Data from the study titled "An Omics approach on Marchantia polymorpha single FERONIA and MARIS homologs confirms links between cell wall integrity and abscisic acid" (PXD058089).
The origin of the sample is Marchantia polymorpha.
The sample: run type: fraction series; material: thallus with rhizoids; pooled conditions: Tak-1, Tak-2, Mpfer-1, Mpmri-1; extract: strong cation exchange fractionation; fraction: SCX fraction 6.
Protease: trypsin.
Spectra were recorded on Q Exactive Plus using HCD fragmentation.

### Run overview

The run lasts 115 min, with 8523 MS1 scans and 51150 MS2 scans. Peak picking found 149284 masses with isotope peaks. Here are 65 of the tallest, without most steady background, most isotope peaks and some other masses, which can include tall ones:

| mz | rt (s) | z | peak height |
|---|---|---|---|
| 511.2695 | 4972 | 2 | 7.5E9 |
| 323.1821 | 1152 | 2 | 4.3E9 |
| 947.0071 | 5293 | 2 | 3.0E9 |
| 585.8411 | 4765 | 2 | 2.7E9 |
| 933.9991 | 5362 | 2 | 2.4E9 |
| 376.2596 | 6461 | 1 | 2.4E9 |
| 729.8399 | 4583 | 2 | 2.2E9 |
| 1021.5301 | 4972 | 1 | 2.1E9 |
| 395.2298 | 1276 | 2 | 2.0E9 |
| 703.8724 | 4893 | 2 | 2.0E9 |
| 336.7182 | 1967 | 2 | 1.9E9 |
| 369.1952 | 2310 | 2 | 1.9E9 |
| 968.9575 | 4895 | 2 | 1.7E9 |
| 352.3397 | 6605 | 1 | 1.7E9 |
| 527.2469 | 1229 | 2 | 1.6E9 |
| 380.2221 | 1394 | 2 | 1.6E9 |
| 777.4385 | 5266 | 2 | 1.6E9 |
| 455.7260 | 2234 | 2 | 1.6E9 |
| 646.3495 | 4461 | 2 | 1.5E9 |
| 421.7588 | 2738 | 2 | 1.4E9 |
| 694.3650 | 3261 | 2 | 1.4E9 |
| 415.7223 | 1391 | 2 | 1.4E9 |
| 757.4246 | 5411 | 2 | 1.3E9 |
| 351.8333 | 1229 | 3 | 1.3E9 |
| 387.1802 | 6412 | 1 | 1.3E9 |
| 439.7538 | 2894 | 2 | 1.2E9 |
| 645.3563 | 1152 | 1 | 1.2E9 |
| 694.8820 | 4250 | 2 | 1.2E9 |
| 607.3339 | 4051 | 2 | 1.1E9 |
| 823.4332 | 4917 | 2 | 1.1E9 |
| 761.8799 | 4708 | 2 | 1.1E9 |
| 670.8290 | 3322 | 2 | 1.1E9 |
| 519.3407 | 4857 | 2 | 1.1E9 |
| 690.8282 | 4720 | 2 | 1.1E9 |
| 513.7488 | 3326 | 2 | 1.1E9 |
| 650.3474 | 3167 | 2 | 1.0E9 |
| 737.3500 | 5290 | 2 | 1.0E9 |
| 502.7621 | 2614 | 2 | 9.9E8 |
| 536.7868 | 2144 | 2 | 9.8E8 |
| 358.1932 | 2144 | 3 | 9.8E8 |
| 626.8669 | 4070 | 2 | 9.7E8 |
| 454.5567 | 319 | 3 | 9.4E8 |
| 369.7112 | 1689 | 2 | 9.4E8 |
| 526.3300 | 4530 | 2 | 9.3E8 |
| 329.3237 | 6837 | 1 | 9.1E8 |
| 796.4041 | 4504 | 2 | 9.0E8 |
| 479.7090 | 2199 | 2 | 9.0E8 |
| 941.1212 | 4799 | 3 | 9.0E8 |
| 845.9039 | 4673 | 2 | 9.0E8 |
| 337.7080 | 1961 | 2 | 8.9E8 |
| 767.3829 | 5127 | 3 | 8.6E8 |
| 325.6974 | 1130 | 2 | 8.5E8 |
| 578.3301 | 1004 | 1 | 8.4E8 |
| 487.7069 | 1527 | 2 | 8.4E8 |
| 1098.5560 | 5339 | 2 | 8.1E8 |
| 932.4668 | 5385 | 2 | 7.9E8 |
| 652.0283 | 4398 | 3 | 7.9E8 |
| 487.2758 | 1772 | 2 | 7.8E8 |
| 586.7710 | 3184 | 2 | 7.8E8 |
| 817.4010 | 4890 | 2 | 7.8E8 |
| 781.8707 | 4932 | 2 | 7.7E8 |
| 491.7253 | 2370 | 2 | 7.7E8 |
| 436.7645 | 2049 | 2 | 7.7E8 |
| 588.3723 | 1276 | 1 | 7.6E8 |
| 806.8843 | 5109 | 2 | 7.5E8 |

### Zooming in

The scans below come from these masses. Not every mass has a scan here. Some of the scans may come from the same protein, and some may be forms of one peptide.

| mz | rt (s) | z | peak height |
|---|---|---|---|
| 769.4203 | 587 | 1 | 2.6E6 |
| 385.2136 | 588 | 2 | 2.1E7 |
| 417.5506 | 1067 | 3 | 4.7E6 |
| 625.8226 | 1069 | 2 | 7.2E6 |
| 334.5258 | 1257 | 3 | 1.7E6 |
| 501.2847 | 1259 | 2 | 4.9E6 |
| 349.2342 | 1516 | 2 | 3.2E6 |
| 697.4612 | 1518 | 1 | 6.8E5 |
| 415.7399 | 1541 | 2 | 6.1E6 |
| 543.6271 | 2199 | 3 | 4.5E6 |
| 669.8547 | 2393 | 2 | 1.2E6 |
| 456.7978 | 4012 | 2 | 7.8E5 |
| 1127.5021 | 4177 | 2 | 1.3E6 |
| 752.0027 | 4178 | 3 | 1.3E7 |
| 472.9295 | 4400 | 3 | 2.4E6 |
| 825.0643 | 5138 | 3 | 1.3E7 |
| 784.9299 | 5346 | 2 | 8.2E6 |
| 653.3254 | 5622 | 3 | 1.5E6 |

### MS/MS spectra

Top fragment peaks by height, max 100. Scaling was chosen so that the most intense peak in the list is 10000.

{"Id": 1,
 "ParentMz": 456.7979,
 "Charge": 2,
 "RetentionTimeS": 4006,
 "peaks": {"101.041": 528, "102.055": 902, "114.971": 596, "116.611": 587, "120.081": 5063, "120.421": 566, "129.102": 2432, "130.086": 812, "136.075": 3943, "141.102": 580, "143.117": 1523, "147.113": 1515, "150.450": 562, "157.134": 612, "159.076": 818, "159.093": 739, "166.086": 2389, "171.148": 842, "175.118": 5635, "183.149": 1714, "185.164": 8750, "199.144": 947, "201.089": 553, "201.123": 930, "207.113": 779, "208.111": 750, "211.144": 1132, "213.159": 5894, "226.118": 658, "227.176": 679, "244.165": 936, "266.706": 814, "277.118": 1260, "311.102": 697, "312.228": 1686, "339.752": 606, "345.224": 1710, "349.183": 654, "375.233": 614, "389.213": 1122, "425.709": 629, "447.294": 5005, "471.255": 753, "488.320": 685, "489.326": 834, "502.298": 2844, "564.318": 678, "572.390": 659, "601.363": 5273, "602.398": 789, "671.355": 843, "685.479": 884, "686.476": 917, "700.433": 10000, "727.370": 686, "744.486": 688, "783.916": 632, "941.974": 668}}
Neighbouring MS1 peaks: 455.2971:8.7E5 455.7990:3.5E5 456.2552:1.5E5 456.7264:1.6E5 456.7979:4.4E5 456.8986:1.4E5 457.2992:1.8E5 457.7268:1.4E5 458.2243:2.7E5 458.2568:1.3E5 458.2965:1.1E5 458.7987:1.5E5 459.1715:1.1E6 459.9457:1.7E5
Proposed sequence: VIVVLVDR
Match confidence: good, 85%
Peak assignments:
171.148 → int(VV-CO)
175.118 → y1
185.164 → a2
199.144 → int(VV)
213.159 → b2
312.228 → b3
389.213 → y3
502.298 → y4
601.363 → y5
700.433 → y6

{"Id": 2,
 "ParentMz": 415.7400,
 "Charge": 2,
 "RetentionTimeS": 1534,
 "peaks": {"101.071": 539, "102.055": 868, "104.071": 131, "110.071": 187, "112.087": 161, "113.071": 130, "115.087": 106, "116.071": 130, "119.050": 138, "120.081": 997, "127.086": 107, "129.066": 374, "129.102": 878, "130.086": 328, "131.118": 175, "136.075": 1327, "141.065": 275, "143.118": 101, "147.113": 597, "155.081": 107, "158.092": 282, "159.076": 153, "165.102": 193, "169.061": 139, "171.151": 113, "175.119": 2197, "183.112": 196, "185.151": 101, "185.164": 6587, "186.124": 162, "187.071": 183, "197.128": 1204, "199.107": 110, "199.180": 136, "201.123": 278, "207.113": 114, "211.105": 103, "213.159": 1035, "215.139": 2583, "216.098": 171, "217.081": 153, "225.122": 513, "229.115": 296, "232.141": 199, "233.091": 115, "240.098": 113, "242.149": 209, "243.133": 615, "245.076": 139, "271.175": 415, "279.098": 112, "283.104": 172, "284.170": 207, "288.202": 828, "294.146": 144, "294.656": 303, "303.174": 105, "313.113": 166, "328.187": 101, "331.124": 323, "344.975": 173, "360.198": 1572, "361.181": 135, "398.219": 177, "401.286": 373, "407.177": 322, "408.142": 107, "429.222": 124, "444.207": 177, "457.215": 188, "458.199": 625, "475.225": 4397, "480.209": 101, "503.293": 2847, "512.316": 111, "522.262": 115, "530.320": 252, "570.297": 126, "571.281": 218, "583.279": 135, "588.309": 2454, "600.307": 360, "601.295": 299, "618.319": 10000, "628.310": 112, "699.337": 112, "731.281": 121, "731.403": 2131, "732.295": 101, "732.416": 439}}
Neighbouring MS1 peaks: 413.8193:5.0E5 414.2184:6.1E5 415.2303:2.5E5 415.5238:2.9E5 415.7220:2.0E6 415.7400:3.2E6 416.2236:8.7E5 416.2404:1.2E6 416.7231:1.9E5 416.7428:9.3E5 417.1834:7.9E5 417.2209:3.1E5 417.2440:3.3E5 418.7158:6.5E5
Proposed sequence: VIDSQIR
Match confidence: fair, 75%
Peak assignments:
101.071 → imm Q
112.087 → imm R-NH3
158.092 → y1-NH3
175.119 → y1
185.164 → a2
213.159 → b2
216.098 → int(SQ)
242.149 → int(QI)
271.175 → y2-NH3
288.202 → y2
313.113 → int(DSQ-H2O)
328.187 → b3
331.124 → int(DSQ)
444.207 → int(IDSQ)
503.293 → y4
600.307 → y5-H2O
601.295 → y5-NH3
618.319 → y5
731.403 → y6

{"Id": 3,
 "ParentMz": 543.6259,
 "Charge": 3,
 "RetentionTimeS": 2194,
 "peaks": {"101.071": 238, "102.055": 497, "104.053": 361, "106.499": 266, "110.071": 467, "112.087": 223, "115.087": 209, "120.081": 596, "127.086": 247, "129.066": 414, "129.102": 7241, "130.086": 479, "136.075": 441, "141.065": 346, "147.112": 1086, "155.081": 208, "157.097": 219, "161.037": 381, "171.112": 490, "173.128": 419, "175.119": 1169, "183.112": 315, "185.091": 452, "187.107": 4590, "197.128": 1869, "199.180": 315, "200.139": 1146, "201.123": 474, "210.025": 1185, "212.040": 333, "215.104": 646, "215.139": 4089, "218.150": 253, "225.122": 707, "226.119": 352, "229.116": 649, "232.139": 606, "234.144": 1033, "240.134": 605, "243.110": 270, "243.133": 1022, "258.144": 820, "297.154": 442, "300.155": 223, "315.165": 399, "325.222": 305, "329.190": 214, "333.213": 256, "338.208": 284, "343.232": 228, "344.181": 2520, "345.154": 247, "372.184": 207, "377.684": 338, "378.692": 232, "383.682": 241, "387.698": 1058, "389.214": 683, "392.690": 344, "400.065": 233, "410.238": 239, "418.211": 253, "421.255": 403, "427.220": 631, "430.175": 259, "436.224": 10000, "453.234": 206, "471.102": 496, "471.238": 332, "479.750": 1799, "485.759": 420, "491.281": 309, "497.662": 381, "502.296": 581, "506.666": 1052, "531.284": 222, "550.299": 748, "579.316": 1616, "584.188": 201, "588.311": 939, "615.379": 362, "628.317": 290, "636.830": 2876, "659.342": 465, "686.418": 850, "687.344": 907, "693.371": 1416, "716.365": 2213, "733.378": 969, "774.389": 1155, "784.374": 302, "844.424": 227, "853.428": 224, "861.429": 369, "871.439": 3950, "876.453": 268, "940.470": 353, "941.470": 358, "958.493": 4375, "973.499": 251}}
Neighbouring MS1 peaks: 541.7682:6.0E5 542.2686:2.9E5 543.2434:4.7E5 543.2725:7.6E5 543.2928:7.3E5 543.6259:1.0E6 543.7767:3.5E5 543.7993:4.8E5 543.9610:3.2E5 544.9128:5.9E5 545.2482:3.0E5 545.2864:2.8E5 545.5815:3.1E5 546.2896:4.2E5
Proposed sequence: ELLDAKPQGGQGTVSK isolated at M+1
Match confidence: firm, 99%
Peak assignments:
101.071 → imm Q
102.055 → a1
129.102 → y1-H2O
130.086 → y1-NH3
147.112 → y1
215.139 → a2
225.122 → b2-H2O
234.144 → y2
240.134 → int(GTV-H2O)
243.110 → int(QGG)
243.133 → b2
258.144 → int(GTV)
300.155 → int(LDA)
315.165 → int(DAK)
333.213 → y3
338.208 → b3-H2O
453.234 → b4-H2O
479.750 → y10(2+)
491.281 → y5
579.316 → y12(2+)
628.317 → y13-NH3(2+)
636.830 → y13(2+)
693.371 → y14(2+)
733.378 → y8
941.470 → y10-NH3
958.493 → y10

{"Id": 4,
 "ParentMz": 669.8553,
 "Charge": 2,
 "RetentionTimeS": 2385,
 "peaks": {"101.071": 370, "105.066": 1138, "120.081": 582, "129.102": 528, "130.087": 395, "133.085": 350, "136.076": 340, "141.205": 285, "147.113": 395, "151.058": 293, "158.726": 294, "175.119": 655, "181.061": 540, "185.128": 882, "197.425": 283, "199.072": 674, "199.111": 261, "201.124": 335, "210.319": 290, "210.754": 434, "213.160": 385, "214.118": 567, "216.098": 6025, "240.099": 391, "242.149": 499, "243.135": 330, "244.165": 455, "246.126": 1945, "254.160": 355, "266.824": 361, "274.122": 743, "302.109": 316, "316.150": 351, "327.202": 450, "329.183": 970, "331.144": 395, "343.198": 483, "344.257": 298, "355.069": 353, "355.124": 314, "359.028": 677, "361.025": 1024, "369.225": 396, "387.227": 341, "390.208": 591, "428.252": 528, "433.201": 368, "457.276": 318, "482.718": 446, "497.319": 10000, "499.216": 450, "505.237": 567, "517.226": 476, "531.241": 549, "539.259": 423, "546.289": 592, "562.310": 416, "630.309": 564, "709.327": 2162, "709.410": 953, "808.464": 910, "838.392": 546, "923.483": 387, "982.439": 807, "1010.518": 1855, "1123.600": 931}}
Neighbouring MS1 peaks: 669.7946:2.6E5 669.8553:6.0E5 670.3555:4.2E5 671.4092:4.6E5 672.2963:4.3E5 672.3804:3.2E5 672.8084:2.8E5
Proposed sequence: SQISDVPDPRPK
Match confidence: firm, 99%
Peak assignments:
101.071 → imm Q
129.102 → y1-H2O
130.087 → y1-NH3
147.113 → y1
199.072 → b2-NH3
201.124 → int(IS)
216.098 → b2
242.149 → int(QI)
244.165 → y2
254.160 → int(PR)
316.150 → int(ISD)
329.183 → b3
497.319 → y4
531.241 → b5
562.310 → y10(2+)
630.309 → b6
709.410 → y6
808.464 → y7
923.483 → y8
1010.518 → y9
1123.600 → y10

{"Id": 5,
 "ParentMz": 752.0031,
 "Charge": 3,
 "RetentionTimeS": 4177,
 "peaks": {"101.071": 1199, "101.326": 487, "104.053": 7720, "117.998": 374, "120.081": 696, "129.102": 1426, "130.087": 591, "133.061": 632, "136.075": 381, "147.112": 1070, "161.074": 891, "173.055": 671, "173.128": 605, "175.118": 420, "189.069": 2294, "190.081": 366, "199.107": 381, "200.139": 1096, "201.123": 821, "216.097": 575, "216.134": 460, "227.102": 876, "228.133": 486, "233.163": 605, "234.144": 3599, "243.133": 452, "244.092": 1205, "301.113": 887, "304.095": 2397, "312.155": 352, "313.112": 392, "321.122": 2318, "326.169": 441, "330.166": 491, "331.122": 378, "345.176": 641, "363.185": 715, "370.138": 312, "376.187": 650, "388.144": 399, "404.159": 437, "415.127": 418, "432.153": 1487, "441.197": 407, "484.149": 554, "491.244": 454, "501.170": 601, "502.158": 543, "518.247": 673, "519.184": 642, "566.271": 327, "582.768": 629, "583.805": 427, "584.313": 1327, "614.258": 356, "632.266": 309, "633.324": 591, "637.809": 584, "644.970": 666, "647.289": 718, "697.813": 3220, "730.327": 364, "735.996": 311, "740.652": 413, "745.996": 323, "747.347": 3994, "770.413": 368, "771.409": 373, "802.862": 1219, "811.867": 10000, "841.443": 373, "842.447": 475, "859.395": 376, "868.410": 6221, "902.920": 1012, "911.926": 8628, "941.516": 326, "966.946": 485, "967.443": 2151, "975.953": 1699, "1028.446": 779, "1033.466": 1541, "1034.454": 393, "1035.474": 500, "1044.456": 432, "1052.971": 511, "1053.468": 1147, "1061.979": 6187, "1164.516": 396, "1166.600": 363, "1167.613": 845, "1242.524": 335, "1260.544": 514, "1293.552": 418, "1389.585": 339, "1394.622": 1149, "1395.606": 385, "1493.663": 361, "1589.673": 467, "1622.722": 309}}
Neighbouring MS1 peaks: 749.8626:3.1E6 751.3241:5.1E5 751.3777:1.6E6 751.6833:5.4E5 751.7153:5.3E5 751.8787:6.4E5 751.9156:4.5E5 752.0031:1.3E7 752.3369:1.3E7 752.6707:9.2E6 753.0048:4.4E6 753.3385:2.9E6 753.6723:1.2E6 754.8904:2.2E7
Proposed sequence: MGDQSIEVTEEMRDAAQESK
Match confidence: firm, 99%
Peak assignments:
101.071 → imm Q
104.053 → imm M
129.102 → y1-H2O
130.087 → y1-NH3
147.112 → y1
161.074 → a2
173.055 → int(GD)
173.128 → int(SI-CO)
189.069 → b2
201.123 → int(SI)
216.097 → int(QS)
216.134 → y2-H2O
234.144 → y2
243.133 → int(IE)
244.092 → int(DQ)
301.113 → int(GDQ)
304.095 → b3
312.155 → int(SIE-H2O)
313.112 → int(DQS-H2O)
330.166 → int(SIE)
331.122 → int(DQS)
345.176 → y3-H2O
363.185 → y3
388.144 → int(GDQS)
404.159 → a4
415.127 → b4-NH3
432.153 → b4
491.244 → y4
501.170 → b5-H2O
502.158 → b5-NH3
518.247 → y9(2+)
519.184 → b5
582.768 → y10(2+)
614.258 → b6-H2O
632.266 → b6
633.324 → y6
647.289 → y11(2+)
697.813 → y12(2+)
730.327 → y7-H2O
745.996 → prec-H2O(3+)
747.347 → y13(2+)
802.862 → y14-H2O(2+)
811.867 → y14(2+)
859.395 → y15-H2O(2+)
868.410 → y15(2+)
902.920 → y16-H2O(2+)
911.926 → y16(2+)
966.946 → y17-H2O(2+)
967.443 → y17-NH3(2+)
975.953 → y17(2+)
1033.466 → y18(2+)
1052.971 → y19-H2O(2+)
1053.468 → y19-NH3(2+)
1061.979 → y19(2+)
1164.516 → y10
1394.622 → y12
1622.722 → y14

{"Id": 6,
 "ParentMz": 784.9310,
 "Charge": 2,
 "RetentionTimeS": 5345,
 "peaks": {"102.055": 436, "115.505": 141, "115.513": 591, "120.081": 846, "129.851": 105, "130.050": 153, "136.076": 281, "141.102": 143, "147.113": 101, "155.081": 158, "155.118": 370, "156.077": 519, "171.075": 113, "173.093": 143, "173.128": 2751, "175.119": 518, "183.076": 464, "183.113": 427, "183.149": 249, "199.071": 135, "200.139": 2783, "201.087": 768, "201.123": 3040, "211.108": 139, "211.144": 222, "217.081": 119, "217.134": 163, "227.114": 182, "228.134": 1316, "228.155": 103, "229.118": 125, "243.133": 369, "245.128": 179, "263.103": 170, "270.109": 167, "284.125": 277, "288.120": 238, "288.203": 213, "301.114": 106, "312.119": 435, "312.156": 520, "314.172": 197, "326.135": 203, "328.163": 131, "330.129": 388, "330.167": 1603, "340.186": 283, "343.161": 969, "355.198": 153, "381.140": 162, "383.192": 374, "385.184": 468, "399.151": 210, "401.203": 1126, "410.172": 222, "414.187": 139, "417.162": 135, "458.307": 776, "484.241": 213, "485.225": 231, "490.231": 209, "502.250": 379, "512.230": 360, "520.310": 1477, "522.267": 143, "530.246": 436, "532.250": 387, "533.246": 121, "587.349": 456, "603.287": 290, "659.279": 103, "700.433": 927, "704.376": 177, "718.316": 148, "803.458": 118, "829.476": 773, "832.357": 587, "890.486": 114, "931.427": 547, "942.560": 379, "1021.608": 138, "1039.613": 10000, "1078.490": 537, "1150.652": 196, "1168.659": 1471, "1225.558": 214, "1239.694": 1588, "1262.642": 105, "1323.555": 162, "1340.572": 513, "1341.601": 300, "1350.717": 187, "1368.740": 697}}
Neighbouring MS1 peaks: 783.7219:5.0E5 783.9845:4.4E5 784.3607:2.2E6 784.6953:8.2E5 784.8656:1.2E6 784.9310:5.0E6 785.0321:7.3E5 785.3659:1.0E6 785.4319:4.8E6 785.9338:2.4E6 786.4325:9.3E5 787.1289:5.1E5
Proposed sequence: SLEAEPLELEGLIR
Match confidence: firm, 99%
Peak assignments:
102.055 → imm E
173.093 → int(EA-CO)
173.128 → a2
175.119 → y1
183.076 → int(EA-H2O)
183.113 → b2-H2O
183.149 → int(PL-CO)
201.087 → int(EA)
201.123 → b2
211.144 → int(PL)
243.133 → int(LE)
288.203 → y2
312.119 → int(EAE-H2O)
312.156 → b3-H2O
314.172 → int(LEA)
330.129 → int(EAE)
330.167 → b3
340.186 → int(EPL)
383.192 → b4-H2O
401.203 → b4
458.307 → y4
502.250 → a5
512.230 → b5-H2O
520.310 → y9(2+)
530.246 → b5
587.349 → y5
700.433 → y6
829.476 → y7
942.560 → y8
1021.608 → y9-H2O
1039.613 → y9
1150.652 → y10-H2O
1168.659 → y10
1239.694 → y11
1350.717 → y12-H2O
1368.740 → y12

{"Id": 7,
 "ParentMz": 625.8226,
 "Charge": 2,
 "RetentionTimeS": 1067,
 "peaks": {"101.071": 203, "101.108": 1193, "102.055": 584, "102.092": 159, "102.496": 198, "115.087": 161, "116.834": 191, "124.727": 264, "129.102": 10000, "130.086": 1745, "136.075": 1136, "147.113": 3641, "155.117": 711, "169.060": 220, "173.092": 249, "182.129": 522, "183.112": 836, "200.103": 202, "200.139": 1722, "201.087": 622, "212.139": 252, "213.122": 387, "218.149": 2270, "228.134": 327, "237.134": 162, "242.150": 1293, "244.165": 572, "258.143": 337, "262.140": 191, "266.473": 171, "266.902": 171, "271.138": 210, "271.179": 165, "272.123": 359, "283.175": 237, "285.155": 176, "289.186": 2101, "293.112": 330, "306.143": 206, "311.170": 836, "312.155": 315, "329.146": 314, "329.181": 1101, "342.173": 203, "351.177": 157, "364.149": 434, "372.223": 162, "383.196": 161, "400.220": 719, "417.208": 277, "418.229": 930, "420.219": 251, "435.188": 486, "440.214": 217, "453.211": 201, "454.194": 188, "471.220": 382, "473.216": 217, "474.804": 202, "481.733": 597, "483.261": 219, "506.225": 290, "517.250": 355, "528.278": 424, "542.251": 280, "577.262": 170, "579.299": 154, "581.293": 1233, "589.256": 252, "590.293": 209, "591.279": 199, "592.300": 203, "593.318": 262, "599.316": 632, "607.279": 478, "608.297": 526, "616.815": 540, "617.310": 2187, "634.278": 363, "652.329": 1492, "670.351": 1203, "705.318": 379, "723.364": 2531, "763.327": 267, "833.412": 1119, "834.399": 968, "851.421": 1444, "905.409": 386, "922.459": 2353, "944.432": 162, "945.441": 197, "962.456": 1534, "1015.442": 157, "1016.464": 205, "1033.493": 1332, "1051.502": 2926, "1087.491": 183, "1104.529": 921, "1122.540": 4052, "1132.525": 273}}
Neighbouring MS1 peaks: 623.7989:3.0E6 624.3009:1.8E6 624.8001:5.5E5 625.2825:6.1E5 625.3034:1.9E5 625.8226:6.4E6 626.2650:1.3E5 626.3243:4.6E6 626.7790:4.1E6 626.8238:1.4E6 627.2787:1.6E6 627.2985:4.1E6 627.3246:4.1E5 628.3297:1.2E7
Proposed sequence: KAEAQAAYEAAK
Match confidence: firm, 99%
Peak assignments:
101.071 → imm Q
101.108 → a1
102.055 → imm E
129.102 → y1-H2O
130.086 → y1-NH3
136.075 → imm Y
147.113 → y1
173.092 → int(AE-CO)
182.129 → b2-H2O
183.112 → b2-NH3
200.103 → int(AQ)
200.139 → b2
201.087 → int(AE)
218.149 → y2
271.138 → int(AQA)
272.123 → int(AEA)
289.186 → y3
293.112 → int(YE)
306.143 → int(AAY)
311.170 → b3-H2O
312.155 → b3-NH3
329.146 → int(EAQ)
329.181 → b3
364.149 → int(AYE)
372.223 → a4
383.196 → b4-NH3
400.220 → b4
417.208 → b8(2+)
418.229 → y4
435.188 → int(AAYE)
473.216 → b9-NH3(2+)
481.733 → b9(2+)
517.250 → b10(2+)
528.278 → b5
581.293 → y5
599.316 → b6
616.815 → prec-H2O(2+)
617.310 → prec-NH3(2+)
652.329 → y6
670.351 → b7
723.364 → y7
833.412 → b8
834.399 → y8-NH3
851.421 → y8
922.459 → y9
962.456 → b9
1016.464 → b10-NH3
1033.493 → b10
1051.502 → y10
1104.529 → b11
1122.540 → y11

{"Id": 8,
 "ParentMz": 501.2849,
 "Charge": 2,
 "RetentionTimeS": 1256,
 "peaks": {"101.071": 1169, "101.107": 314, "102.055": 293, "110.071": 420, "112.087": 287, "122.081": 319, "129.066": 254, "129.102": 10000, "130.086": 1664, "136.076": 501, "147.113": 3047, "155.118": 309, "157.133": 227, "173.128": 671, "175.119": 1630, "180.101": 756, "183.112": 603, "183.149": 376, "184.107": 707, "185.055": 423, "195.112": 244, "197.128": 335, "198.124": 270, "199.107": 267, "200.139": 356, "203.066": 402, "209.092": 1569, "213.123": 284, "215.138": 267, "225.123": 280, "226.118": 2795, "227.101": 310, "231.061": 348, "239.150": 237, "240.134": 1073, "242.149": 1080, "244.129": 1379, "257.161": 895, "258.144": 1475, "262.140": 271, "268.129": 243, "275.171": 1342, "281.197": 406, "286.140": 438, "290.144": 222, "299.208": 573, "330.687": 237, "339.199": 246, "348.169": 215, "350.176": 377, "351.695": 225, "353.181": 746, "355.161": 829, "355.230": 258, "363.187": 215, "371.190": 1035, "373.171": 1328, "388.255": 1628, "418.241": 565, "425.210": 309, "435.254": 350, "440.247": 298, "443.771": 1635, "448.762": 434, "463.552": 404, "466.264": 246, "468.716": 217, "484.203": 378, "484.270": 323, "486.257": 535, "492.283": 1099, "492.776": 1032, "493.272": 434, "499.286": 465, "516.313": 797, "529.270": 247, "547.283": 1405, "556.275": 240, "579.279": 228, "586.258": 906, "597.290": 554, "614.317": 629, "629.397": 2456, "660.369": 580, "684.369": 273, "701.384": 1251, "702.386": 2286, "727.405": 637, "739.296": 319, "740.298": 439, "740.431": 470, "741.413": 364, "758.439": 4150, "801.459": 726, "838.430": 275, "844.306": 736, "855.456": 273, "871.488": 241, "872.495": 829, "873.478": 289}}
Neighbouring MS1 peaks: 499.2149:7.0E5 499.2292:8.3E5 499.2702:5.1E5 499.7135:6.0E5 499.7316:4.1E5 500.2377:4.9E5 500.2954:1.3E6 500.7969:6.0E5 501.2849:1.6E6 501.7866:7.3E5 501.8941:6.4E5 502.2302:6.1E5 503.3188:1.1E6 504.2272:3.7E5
Proposed sequence: DKELQIQK
Match confidence: firm, 99%
Peak assignments:
101.071 → imm Q
101.107 → imm K
102.055 → imm E
129.102 → y1-H2O
130.086 → y1-NH3
147.113 → y1
226.118 → b2-H2O
227.101 → b2-NH3
244.129 → b2
257.161 → y2-H2O
258.144 → y2-NH3
275.171 → y2
353.181 → int(ELQ-H2O)
355.161 → b3-H2O
371.190 → int(ELQ)
373.171 → b3
388.255 → y3
435.254 → y7-NH3(2+)
443.771 → y7(2+)
486.257 → b4
492.283 → prec-H2O(2+)
499.286 → y4-NH3
516.313 → y4
597.290 → b5-NH3
614.317 → b5
629.397 → y5
740.431 → y6-H2O
741.413 → y6-NH3
758.439 → y6
838.430 → b7-NH3
855.456 → b7

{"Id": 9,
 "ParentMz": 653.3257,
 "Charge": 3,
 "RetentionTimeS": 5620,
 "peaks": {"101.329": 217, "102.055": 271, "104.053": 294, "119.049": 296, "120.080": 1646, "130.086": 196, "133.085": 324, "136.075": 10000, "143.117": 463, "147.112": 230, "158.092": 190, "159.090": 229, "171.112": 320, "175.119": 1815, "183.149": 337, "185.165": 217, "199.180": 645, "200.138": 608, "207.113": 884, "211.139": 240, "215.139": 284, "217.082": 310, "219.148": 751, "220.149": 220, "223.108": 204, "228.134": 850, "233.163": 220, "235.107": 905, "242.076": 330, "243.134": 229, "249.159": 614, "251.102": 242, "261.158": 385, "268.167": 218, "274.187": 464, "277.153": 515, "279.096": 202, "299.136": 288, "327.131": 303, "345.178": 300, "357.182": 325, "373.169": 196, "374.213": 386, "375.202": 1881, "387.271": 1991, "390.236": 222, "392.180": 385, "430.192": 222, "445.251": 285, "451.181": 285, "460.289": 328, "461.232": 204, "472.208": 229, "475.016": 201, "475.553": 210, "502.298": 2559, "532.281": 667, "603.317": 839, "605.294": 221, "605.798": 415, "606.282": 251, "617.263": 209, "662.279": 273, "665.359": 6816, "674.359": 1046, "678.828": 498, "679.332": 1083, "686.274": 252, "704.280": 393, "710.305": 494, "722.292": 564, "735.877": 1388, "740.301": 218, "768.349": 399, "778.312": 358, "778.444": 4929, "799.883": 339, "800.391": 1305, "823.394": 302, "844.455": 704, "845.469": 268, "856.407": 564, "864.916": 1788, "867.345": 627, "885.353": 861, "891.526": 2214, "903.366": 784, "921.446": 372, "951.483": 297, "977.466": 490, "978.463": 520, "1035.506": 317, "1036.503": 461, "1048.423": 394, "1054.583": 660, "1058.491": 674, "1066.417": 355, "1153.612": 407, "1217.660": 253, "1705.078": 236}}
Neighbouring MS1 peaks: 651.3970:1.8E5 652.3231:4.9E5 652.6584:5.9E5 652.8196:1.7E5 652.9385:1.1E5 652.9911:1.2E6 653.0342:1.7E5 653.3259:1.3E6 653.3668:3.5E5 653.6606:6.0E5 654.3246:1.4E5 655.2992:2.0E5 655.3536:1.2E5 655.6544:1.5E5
Proposed sequence: no reliable match

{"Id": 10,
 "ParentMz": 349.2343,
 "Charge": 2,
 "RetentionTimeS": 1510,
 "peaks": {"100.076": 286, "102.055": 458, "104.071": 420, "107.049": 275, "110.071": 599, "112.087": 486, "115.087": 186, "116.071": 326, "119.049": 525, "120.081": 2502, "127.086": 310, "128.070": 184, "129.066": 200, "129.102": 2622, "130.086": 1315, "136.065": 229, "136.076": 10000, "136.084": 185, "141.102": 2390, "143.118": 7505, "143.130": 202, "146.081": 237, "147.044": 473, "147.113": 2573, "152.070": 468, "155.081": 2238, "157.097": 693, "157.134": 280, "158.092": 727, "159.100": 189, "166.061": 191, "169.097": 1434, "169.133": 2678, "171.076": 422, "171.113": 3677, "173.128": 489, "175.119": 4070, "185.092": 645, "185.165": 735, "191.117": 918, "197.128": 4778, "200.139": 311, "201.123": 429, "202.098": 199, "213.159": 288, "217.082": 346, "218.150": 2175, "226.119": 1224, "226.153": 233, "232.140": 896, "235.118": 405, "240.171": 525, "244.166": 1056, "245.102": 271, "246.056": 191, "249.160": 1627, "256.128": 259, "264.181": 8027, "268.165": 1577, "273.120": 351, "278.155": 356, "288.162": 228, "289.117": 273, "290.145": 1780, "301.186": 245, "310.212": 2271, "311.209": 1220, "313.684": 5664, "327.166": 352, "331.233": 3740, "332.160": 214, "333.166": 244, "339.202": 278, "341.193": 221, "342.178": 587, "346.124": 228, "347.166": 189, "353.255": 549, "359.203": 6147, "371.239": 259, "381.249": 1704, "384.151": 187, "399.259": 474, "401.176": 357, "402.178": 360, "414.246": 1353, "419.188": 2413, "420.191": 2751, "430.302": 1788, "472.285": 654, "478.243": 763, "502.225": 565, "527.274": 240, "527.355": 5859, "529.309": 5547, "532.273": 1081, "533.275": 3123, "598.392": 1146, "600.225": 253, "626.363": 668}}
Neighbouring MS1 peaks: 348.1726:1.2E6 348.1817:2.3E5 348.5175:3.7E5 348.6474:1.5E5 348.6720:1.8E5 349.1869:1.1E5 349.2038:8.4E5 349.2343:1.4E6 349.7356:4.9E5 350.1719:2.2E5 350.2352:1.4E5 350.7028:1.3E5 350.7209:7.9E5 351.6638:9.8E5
Proposed sequence: VAPVIAK
Match confidence: firm, 99%
Peak assignments:
129.102 → y1-H2O
130.086 → y1-NH3
143.118 → a2
147.113 → y1
171.113 → b2
200.139 → y2-H2O
201.123 → y2-NH3
218.150 → y2
240.171 → a3
264.181 → y5(2+)
268.165 → b3
310.212 → int(PVI)
331.233 → y3
381.249 → int(APVI)
430.302 → y4
527.355 → y5
598.392 → y6

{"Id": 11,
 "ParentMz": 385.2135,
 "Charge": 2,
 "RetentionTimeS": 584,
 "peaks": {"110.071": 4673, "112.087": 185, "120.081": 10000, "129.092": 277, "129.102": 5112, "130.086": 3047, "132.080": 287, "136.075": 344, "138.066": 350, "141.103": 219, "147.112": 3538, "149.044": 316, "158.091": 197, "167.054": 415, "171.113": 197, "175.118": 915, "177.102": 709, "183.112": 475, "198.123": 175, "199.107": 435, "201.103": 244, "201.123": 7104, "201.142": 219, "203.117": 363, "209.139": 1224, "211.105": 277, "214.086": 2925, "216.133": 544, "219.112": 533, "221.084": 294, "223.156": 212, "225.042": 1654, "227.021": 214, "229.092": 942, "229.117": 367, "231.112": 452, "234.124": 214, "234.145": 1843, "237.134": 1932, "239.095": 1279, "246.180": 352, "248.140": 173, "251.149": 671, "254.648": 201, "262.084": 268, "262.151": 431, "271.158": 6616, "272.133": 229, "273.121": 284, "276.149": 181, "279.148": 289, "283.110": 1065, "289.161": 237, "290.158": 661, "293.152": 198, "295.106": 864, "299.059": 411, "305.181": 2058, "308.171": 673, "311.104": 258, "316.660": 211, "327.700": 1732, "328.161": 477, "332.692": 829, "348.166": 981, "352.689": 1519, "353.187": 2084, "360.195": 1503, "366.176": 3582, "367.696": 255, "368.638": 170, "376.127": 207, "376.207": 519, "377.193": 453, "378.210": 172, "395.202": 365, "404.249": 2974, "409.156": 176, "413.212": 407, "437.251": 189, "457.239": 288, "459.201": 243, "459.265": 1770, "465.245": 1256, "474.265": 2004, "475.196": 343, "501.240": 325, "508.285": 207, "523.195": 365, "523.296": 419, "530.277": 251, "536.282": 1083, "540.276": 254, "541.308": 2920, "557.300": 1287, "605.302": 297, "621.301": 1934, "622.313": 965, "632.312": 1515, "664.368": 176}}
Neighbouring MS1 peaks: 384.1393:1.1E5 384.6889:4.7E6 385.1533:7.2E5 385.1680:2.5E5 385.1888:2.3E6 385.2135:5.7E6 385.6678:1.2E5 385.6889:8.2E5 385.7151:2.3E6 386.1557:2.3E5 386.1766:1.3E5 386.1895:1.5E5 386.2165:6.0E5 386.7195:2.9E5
Proposed sequence: DLHVASK
Match confidence: firm, 99%
Peak assignments:
110.071 → imm H
129.102 → y1-H2O
130.086 → y1-NH3
147.112 → y1
171.113 → int(VA)
201.123 → a2
209.139 → int(HV-CO)
211.105 → b2-H2O
216.133 → y2-H2O
223.156 → int(LH-CO)
229.117 → b2
234.145 → y2
237.134 → int(HV)
251.149 → int(LH)
262.151 → y5-H2O(2+)
271.158 → y5(2+)
305.181 → y3
308.171 → int(HVA)
327.700 → y6(2+)
348.166 → b3-H2O
366.176 → b3
376.207 → prec-H2O(2+)
395.202 → int(HVAS)
404.249 → y4
437.251 → a4
465.245 → b4
508.285 → a5
523.296 → y5-H2O
536.282 → b5
541.308 → y5
605.302 → b6-H2O

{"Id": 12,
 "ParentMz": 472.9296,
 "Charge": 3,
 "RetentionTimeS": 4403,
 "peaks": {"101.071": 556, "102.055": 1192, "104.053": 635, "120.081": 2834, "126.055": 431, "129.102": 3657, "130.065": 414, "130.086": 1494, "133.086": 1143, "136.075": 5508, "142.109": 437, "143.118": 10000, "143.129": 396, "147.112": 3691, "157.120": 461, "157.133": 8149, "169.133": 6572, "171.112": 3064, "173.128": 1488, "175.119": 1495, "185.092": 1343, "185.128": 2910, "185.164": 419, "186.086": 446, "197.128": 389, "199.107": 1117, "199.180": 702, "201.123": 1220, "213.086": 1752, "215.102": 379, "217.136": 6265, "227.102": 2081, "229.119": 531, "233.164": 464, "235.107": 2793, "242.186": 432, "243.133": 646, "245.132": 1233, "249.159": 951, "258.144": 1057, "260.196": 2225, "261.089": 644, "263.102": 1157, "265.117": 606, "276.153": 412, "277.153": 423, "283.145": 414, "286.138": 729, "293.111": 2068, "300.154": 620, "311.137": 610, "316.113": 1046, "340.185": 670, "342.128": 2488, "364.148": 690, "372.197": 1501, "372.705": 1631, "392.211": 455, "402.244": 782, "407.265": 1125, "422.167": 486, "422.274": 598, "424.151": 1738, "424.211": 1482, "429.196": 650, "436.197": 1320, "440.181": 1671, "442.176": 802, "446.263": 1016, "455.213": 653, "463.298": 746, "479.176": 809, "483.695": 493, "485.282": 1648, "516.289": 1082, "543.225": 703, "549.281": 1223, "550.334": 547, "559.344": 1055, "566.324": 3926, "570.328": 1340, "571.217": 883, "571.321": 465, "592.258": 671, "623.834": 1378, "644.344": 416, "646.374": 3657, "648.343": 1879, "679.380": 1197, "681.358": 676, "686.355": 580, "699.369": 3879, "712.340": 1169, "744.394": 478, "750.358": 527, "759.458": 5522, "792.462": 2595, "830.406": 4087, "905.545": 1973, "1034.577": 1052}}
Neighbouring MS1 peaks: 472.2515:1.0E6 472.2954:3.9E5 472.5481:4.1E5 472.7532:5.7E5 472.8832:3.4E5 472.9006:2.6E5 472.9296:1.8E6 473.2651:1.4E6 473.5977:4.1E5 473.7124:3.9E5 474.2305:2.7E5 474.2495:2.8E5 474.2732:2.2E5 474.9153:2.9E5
Proposed sequence: AVDPELLEQFKK
Match confidence: firm, 99%
Peak assignments:
101.071 → imm Q
102.055 → imm E
120.081 → imm F
129.102 → y1-H2O
130.086 → y1-NH3
143.118 → a2
147.112 → y1
171.112 → b2
258.144 → a3
286.138 → b3
340.185 → int(PEL)
342.128 → int(DPE)
422.274 → y3
455.213 → int(DPEL)
550.334 → y4
566.324 → y9(2+)
623.834 → y10(2+)
679.380 → y5
792.462 → y6
905.545 → y7
1034.577 → y8
Probable co-eluting peptide: IMEYFIK, charge 2, m/z 472.25; its peaks: b2 245.132, y2 260.196, y3 407.265, y4 570.328, y5 699.369, y6 830.406

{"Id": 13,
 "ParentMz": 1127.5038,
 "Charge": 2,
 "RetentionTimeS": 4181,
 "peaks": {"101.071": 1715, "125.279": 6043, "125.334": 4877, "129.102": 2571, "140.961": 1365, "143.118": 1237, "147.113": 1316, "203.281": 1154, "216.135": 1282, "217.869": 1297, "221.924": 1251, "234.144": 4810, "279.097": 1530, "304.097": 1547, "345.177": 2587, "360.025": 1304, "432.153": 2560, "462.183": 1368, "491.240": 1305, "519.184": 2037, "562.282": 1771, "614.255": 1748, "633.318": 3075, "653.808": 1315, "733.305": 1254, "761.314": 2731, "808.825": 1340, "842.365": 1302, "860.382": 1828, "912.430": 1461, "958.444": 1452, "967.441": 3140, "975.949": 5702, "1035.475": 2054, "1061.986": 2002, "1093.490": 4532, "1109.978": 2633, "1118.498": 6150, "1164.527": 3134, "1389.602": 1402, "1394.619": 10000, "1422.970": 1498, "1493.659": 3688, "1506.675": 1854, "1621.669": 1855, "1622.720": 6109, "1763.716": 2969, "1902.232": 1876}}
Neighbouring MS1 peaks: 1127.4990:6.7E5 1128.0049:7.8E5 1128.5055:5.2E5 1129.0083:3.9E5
The same neutral mass as scan 5, at another charge and at about the same time. Shared peaks include that scan's y2, y4, y6, y10, y12, y14, y17(2+) and y19(2+).
Proposed sequence: MGDQSIEVTEEMRDAAQESK
Match confidence: firm, 99%
Peak assignments:
101.071 → imm Q
129.102 → y1-H2O
147.113 → y1
216.135 → y2-H2O
234.144 → y2
304.097 → b3
345.177 → y3-H2O
432.153 → b4
491.240 → y4
519.184 → b5
562.282 → y5
614.255 → b6-H2O
633.318 → y6
761.314 → b7
842.365 → b8-H2O
860.382 → b8
967.441 → y17-NH3(2+)
975.949 → y17(2+)
1035.475 → y9
1061.986 → y19(2+)
1118.498 → prec-H2O(2+)
1164.527 → y10
1394.619 → y12
1506.675 → b13
1621.669 → b14
1622.720 → y14

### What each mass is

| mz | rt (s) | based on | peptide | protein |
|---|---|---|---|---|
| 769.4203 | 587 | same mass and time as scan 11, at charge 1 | DLHVASK | STI1 domain-containing protein (A0AAF6ANZ0) |
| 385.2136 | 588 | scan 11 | DLHVASK | STI1 domain-containing protein (A0AAF6ANZ0) |
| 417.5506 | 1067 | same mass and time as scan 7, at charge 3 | KAEAQAAYEAAK | STI1 domain-containing protein (A0AAF6ANZ0) |
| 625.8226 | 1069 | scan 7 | KAEAQAAYEAAK | STI1 domain-containing protein (A0AAF6ANZ0) |
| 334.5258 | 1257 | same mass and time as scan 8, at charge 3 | DKELQIQK | S1 motif domain-containing protein (A0A2R6XCJ2) |
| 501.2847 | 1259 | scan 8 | DKELQIQK | S1 motif domain-containing protein (A0A2R6XCJ2) |
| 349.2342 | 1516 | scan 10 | VAPVIAK | STI1 domain-containing protein (A0AAF6ANZ0) |
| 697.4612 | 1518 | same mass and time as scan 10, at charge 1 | VAPVIAK | STI1 domain-containing protein (A0AAF6ANZ0) |
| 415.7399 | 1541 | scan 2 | VIDSQIR (uncertain) | S1 motif domain-containing protein (A0A2R6XCJ2), if the peptide is right |
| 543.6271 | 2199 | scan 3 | ELLDAKPQGGQGTVSK isolated at M+1 | S1 motif domain-containing protein (A0A2R6XCJ2) |
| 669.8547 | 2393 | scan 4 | SQISDVPDPRPK | S1 motif domain-containing protein (A0A2R6XCJ2) |
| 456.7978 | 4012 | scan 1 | VIVVLVDR | S1 motif domain-containing protein (A0A2R6XCJ2) |
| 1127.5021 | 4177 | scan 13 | MGDQSIEVTEEMRDAAQESK | STI1 domain-containing protein (A0AAF6ANZ0) |
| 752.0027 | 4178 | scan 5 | MGDQSIEVTEEMRDAAQESK | STI1 domain-containing protein (A0AAF6ANZ0) |
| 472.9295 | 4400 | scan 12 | AVDPELLEQFKK | S1 motif domain-containing protein (A0A2R6XCJ2) |
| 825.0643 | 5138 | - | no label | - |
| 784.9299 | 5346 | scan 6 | SLEAEPLELEGLIR | S1 motif domain-containing protein (A0A2R6XCJ2) |
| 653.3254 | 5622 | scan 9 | no label | - |

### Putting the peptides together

- Scans 1, 3, 4, 6, 8 and 12: 6 peptides of S1 motif domain-containing protein (MARPO_0023s0130, A0A2R6XCJ2). These scans cover residues 131-138, 213-226, 315-330, 390-401, 757-768 and 784-791 of its 1011 residues. Scan 2 may belong here too.
- Scans 5, 7, 10, 11 and 13: 4 peptides of STI1 domain-containing protein (Mp_1g11300, A0AAF6ANZ0). These scans cover residues 120-139, 225-231, 279-290 and 399-405 of its 421 residues.